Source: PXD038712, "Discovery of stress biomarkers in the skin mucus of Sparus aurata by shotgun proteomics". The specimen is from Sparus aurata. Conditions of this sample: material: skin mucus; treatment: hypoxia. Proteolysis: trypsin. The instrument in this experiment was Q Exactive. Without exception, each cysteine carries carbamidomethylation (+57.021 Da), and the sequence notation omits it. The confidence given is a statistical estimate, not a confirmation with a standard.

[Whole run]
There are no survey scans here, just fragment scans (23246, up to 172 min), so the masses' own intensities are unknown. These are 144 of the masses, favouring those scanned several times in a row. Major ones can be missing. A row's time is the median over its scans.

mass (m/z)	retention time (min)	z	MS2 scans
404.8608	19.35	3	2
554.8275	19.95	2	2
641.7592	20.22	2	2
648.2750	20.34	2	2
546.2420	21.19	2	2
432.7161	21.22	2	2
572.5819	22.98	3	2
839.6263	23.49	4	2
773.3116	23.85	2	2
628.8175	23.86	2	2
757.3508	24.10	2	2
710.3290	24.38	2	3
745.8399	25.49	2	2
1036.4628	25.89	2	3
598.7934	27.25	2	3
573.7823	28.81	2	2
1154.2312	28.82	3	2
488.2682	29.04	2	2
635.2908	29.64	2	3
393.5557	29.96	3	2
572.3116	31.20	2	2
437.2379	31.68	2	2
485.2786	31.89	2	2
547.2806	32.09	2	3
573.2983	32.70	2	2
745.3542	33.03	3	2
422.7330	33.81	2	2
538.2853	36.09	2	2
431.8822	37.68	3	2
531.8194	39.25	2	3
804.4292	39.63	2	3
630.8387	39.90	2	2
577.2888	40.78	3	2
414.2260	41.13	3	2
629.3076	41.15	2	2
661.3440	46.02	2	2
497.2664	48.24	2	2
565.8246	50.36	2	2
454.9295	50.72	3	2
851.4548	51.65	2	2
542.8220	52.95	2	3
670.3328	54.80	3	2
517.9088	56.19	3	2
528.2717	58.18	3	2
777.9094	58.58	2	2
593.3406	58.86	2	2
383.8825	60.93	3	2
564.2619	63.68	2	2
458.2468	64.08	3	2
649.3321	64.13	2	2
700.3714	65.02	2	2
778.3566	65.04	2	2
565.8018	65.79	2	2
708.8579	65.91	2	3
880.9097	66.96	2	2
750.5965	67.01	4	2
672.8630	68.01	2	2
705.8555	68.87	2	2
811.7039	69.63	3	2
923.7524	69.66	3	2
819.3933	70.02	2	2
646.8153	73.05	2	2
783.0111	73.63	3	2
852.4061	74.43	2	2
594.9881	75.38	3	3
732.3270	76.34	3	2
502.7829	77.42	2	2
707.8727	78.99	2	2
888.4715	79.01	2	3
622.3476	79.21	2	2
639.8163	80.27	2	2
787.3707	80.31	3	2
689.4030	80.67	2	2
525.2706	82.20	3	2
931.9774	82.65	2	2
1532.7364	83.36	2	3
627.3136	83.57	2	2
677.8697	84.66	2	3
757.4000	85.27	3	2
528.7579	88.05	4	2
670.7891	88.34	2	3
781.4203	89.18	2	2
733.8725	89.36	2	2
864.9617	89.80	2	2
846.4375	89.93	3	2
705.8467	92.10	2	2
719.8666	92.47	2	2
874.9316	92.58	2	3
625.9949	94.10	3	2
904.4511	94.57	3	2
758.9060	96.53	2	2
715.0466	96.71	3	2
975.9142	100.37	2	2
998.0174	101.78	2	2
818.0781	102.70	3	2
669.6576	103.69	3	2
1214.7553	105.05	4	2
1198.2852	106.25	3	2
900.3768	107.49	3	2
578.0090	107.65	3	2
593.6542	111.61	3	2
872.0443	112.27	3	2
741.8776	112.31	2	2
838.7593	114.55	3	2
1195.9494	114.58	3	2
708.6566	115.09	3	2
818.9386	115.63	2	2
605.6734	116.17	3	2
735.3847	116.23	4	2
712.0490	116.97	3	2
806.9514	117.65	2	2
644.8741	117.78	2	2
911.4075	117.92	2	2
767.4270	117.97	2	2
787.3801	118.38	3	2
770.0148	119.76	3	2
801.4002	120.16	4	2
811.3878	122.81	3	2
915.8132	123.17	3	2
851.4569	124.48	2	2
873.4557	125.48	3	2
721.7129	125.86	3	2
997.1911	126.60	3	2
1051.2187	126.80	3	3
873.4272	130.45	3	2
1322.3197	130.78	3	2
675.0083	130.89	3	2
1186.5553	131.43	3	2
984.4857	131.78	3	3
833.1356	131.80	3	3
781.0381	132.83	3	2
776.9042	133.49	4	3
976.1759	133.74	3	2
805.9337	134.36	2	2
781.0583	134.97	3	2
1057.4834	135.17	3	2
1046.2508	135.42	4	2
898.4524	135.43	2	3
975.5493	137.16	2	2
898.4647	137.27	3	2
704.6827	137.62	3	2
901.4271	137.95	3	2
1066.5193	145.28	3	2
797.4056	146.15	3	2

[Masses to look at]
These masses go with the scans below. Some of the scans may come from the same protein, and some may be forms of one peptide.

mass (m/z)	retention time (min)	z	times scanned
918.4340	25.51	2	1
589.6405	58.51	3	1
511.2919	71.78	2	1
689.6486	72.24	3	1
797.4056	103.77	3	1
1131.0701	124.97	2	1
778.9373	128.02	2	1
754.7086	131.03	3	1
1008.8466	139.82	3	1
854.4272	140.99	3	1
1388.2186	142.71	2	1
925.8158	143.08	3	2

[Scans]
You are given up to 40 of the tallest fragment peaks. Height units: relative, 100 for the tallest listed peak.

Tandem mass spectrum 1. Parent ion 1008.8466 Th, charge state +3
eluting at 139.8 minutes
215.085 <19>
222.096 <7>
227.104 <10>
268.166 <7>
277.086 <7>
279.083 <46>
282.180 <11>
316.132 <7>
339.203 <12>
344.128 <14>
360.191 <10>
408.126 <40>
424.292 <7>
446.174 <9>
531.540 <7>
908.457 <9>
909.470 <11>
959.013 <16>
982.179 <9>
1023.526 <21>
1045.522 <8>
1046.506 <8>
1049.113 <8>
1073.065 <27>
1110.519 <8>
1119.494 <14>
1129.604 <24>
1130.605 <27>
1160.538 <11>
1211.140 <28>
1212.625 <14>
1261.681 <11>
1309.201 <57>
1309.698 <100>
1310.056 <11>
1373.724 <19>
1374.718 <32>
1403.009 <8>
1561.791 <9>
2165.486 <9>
Assigned peaks: 909.470 is y17²⁺; 959.013 is y18²⁺ +V; 1023.526 is y19²⁺ +E; 1073.065 is y20²⁺ +V; 1129.604 is y21²⁺ +L; 1211.140 is y22²⁺ +Y; 1309.201 is y24²⁺ +PV; 1373.724 is y25²⁺ +E; 279.083 is b2 +MM[+15.9949]; 408.126 is b3 +E; 215.085 is b2-CH4SO; 344.128 is b3-CH4SO; 227.104 is EP internal; 277.086 is M[+15.9949]E internal; 360.191 is PVY internal; 1309.698 is y24²⁺ M+1
Potential peptides:
1. MM[+15.9949]EPVYLVEVQCPASAVGGIYGVLNRR	uncertain
2. M[+15.9949]MEPVYLVEVQCPASAVGGIYGVLNRR	outside chance
The peaks do not settle the modification site.
From: Elongation factor 2 (EEF2, A0A671UK57)

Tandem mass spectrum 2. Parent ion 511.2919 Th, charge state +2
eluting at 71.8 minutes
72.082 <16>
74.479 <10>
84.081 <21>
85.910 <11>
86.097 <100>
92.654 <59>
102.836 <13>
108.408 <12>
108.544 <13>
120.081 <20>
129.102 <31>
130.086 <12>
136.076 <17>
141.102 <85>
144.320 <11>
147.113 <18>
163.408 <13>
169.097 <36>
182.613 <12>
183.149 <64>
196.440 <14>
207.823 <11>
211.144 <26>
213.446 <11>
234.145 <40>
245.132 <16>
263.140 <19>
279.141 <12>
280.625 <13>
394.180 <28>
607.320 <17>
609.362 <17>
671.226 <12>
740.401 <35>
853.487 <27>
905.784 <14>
Assigned peaks: 147.113 is y1 +K; 234.145 is y2 +S; 609.362 is y5 +VYI; 740.401 is y6 +M; 853.487 is y7 +L; 169.097 is b2 +AP; 129.102 is y1-H2O; 130.086 is y1-NH3; 141.102 is a2; 183.149 is PL-CO internal; 211.144 is PL internal; 245.132 is LM internal; 263.140 is VY internal; 394.180 is MVY internal; 72.082 is V immonium; 84.081 is K-NH3 immonium; 86.097 is L/I immonium; 136.076 is Y immonium
Potential peptides:
1. APLMVYISK	secure
From: Elongation factor 2 (EEF2, A0A671UK57)

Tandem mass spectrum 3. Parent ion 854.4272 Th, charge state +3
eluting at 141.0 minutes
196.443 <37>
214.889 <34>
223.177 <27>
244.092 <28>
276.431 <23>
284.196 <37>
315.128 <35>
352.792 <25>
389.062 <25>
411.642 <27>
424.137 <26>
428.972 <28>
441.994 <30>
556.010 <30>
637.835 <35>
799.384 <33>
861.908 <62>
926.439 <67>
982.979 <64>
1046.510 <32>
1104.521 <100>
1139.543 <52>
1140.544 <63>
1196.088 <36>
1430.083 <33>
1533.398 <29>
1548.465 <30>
Assigned peaks: 861.908 is y15²⁺; 1046.510 is y18²⁺ +QLQ; 1139.543 is y20²⁺ +AD; 1196.088 is y21²⁺ +L; 284.196 is b3 +AVL; 315.128 is ADQ internal
Potential peptides:
1. AVLADQLQAEAELFAEAEEMRAR	uncertain
From: Myosin-10-like (myh14, A0A671X426), if the peptide is right

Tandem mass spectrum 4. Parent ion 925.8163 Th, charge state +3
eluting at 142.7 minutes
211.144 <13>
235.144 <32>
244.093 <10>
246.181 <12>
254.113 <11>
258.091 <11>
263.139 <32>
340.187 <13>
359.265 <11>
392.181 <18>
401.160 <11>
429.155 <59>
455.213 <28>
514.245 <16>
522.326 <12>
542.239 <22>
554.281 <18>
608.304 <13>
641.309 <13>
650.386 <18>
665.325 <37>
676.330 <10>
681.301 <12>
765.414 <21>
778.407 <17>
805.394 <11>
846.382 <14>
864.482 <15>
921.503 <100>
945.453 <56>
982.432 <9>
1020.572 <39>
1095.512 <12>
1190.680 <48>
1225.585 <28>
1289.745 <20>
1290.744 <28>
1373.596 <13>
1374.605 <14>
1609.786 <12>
Assigned peaks: 246.181 is y2 +VK; 359.265 is y3 +L; 522.326 is y4 +Y; 650.386 is y5 +Q; 765.414 is y6 +D; 864.482 is y7 +V; 921.503 is y8 +G; 1020.572 is y9 +V; 1190.680 is y11 +GL; 1289.745 is y12 +V; 263.139 is b2 +YV; 392.181 is b3 +E; 846.382 is b7; 945.453 is b8 +V; 1373.596 is b12; 235.144 is a2; 211.144 is PI internal; 244.093 is DQ internal; 258.091 is PC internal; 340.187 is EPI internal; 429.155 is PCGN internal; 455.213 is PIED internal; 542.239 is PCGNI internal; 554.281 is PIEDV internal; 641.309 is PCGNIV internal; 1290.744 is y12 M+1; 1374.605 is b12 M+1
Potential peptides:
1. YVEPIEDVPCGNIVGLVGVDQYLVK	secure
From: Elongation factor 2 (EEF2, A0A671UK57)

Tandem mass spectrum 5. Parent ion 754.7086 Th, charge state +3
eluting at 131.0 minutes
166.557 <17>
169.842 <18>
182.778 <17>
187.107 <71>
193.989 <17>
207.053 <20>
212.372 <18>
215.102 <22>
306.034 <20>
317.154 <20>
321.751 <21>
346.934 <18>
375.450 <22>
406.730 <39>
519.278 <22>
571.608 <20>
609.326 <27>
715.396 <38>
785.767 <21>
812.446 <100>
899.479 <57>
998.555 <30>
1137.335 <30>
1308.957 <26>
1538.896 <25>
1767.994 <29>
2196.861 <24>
Assigned peaks: 519.278 is y5; 715.396 is y7 +PV; 812.446 is y8 +P; 406.730 is y8²⁺; 899.479 is y9 +S; 998.555 is y10 +V; 215.102 is b2 +DV; 187.107 is a2; 609.326 is PPVTVN[+0.9840] internal
Potential peptides:
1. DVSSLDSFGNLEVSPPVTVN[+0.9840]GK	favoured
From: protein-arginine deiminase (PADI1, A0A671YIK1), if the peptide is right

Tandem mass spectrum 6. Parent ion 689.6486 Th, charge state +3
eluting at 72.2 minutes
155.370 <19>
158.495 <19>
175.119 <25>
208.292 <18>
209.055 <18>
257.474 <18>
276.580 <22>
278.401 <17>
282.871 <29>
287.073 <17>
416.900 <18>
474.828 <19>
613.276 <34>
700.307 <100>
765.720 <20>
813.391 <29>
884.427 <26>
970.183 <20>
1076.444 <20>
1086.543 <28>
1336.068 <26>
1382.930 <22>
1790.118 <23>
Assigned peaks: 175.119 is y1 +R; 613.276 is y5; 700.307 is y6 +S; 813.391 is y7 +I; 884.427 is y8 +A
Potential peptides:
1. SGTVEPHEMSQAISSMGYR	probable
From: Grancalcin (GCA, A0A671YC44)

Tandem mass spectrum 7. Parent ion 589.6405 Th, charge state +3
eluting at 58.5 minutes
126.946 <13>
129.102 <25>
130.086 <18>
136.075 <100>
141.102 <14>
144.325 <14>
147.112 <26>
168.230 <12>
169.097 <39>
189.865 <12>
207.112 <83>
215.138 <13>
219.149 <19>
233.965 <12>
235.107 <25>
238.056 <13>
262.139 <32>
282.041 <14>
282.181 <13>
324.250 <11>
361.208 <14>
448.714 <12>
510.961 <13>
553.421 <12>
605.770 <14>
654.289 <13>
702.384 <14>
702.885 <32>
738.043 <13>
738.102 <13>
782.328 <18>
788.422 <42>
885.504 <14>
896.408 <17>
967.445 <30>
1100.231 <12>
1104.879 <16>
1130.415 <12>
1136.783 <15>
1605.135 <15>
Assigned peaks: 147.112 is y1 +K; 262.139 is y2 +D; 361.208 is y3 +V; 885.504 is y9; 702.384 is y13²⁺; 235.107 is b2 +AY; 129.102 is y1-H2O; 130.086 is y1-NH3; 207.112 is a2; 136.075 is Y immonium
Potential peptides:
1. AYESFQRPSAGVLVDK	probable
From: a variant or close relative of Mixed lineage kinase domain like pseudokinase (MLKL, A0A671U353)

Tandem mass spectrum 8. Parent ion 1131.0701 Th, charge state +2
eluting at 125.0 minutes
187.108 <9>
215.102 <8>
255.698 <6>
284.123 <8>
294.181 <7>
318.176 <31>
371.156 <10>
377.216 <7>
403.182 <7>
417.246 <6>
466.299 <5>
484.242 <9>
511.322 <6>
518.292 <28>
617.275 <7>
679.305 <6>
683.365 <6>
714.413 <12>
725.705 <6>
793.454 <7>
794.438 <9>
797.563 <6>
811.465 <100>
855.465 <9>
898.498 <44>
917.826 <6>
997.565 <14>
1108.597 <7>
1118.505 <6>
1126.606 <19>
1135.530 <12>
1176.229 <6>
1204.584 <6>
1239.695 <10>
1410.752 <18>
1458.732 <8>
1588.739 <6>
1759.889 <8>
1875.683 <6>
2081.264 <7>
Assigned peaks: 318.176 is y3 +NGK; 417.246 is y4 +V; 518.292 is y5 +T; 714.413 is y7 +PV; 811.465 is y8 +P; 898.498 is y9 +S; 997.565 is y10 +V; 1126.606 is y11 +E; 1239.695 is y12 +L; 1410.752 is y14 +GN; 1759.889 is y17 +DSF; 215.102 is b2 +DV; 617.275 is b6; 1135.530 is b11; 793.454 is y8-H2O; 794.438 is y8-NH3; 1108.597 is y11-H2O; 284.123 is b3-H2O; 371.156 is b4-H2O; 484.242 is b5-H2O; 1118.505 is b11-NH3; 187.108 is a2; 294.181 is PPV internal; 403.182 is SSLD internal
Potential peptides:
1. DVSSLDSFGNLEVSPPVTVNGK	secure
From: protein-arginine deiminase (PADI1, A0A671YIK1)

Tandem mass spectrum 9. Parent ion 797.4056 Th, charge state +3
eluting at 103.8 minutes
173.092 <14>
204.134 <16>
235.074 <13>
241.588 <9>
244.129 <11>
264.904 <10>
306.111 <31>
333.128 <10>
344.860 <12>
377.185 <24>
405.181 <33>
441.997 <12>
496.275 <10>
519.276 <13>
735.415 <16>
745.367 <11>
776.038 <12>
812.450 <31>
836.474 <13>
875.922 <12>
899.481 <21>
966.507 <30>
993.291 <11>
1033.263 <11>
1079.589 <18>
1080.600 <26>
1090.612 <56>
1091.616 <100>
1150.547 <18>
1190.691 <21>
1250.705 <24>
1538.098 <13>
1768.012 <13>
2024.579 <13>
Assigned peaks: 204.134 is y2 +GK; 519.276 is y5 +TVN[+0.9840]; 812.450 is y8 +PPV; 899.481 is y9 +S; 244.129 is b2 +KD; 745.367 is b7
Potential peptides:
1. KDVSSLDSFGNLEVSPPVTVN[+0.9840]GK	probable
From: protein-arginine deiminase (PADI1, A0A671YIK1)

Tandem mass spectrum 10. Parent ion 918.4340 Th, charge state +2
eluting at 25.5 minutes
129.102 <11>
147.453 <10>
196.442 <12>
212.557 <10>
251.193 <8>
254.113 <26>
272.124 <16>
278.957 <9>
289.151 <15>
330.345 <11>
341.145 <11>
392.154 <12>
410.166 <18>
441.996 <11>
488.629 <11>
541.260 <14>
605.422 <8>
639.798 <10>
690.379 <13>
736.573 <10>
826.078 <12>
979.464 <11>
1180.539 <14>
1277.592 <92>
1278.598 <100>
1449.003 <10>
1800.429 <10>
Assigned peaks: 690.379 is y7; 979.464 is y10 +SSD; 1180.539 is y12 +SN; 1277.592 is y13 +P; 272.124 is b3 +SSP; 129.102 is y1-H2O; 254.113 is b3-H2O; 341.145 is b4-H2O; 541.260 is b6-H2O; 1278.598 is y13 M+1
Potential peptides:
1. SSPSSLPSNSSDTSAGVQK	probable
From: Uncharacterized LOC115567962 (si:dkey-92i15.4, A0A671XBJ0)

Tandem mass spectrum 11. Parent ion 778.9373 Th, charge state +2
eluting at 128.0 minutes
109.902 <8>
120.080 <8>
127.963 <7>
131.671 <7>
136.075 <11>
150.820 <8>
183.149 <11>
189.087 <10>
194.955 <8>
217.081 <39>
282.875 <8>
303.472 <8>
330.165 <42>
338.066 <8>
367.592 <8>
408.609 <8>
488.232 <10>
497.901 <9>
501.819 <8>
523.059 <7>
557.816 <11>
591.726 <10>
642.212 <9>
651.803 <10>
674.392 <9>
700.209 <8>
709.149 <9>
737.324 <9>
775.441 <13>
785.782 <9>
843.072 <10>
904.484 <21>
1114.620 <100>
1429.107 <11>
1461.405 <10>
Assigned peaks: 674.392 is y6; 775.441 is y7 +T; 904.484 is y8 +E; 1114.620 is y10 +PL; 557.816 is y10²⁺; 217.081 is b2 +SE; 330.165 is b3 +I; 189.087 is a2; 120.080 is F immonium
Potential peptides:
1. SEILPLETPAFALR	probable
From: GMP synthase [glutamine-hydrolyzing] (GMPS, A0A671YCN0)

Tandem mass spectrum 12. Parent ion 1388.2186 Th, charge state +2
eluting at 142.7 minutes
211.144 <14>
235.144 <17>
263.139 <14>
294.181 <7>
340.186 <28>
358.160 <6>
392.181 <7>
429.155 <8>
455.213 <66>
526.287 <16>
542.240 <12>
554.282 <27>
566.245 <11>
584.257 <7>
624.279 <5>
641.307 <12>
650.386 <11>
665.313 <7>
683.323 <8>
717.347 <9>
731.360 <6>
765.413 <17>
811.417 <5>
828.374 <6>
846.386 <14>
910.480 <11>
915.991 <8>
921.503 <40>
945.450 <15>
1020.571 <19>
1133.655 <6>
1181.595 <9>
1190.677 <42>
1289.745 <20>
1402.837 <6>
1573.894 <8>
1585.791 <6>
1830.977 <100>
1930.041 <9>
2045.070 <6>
Same neutral mass as scan 4, in a different charge state and at about the same time. Shared peaks include that scan's b7, b8, y5, y6, y8, y9, y11 and y12.
Assigned peaks: 650.386 is y5; 765.413 is y6 +D; 921.503 is y8 +GV; 1020.571 is y9 +V; 1133.655 is y10 +L; 1190.677 is y11 +G; 1289.745 is y12 +V; 1402.837 is y13 +I; 1573.894 is y15 +GN; 1830.977 is y17 +PC; 915.991 is y17²⁺; 1930.041 is y18 +V; 2045.070 is y19 +D; 263.139 is b2 +YV; 392.181 is b3 +E; 731.360 is b6 +PIE; 846.386 is b7 +D; 945.450 is b8 +V; 828.374 is b7-H2O; 235.144 is a2; 211.144 is PI internal; 340.186 is EPI internal; 358.160 is IED internal; 429.155 is PCGN internal; 455.213 is PIED internal; 542.240 is PCGNI internal; 554.282 is PIEDV internal; 641.307 is PCGNIV internal
Potential peptides:
1. YVEPIEDVPCGNIVGLVGVDQYLVK	secure
From: Elongation factor 2 (EEF2, A0A671UK57)

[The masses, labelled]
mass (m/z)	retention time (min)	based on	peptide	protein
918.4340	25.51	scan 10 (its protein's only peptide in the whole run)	SSPSSLPSNSSDTSAGVQK	si:dkey-92i15.4 (rests on one peptide)
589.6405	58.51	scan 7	AYESFQRPSAGVLVDK	a variant or close relative of MLKL
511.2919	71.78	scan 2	APLMVYISK	EEF2
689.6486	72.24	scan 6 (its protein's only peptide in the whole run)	SGTVEPHEMSQAISSMGYR	GCA (rests on one peptide)
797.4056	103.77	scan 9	KDVSSLDSFGNLEVSPPVTVN[+0.9840]GK	PADI1
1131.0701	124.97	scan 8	DVSSLDSFGNLEVSPPVTVNGK	PADI1
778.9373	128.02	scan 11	SEILPLETPAFALR	GMPS
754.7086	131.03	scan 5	DVSSLDSFGNLEVSPPVTVN[+0.9840]GK (uncertain)	PADI1, if the peptide is right
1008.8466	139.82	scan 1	MM[+15.9949]EPVYLVEVQCPASAVGGIYGVLNRR (site uncertain)	EEF2
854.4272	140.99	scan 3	AVLADQLQAEAELFAEAEEMRAR (uncertain)	myh14, if the peptide is right
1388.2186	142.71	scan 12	YVEPIEDVPCGNIVGLVGVDQYLVK	EEF2
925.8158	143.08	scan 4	YVEPIEDVPCGNIVGLVGVDQYLVK	EEF2

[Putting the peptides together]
- Scans 1, 2, 4 and 12: 3 peptides of Elongation factor 2 (EEF2, A0A671UK57). These scans cover residues 394-402, 459-483 and 742-768 of its 860 residues.
- Scans 8 and 9: 2 peptides of protein-arginine deiminase (PADI1, A0A671YIK1). These scans cover residues 427-449 of its 696 residues. Scan 5 may belong here too.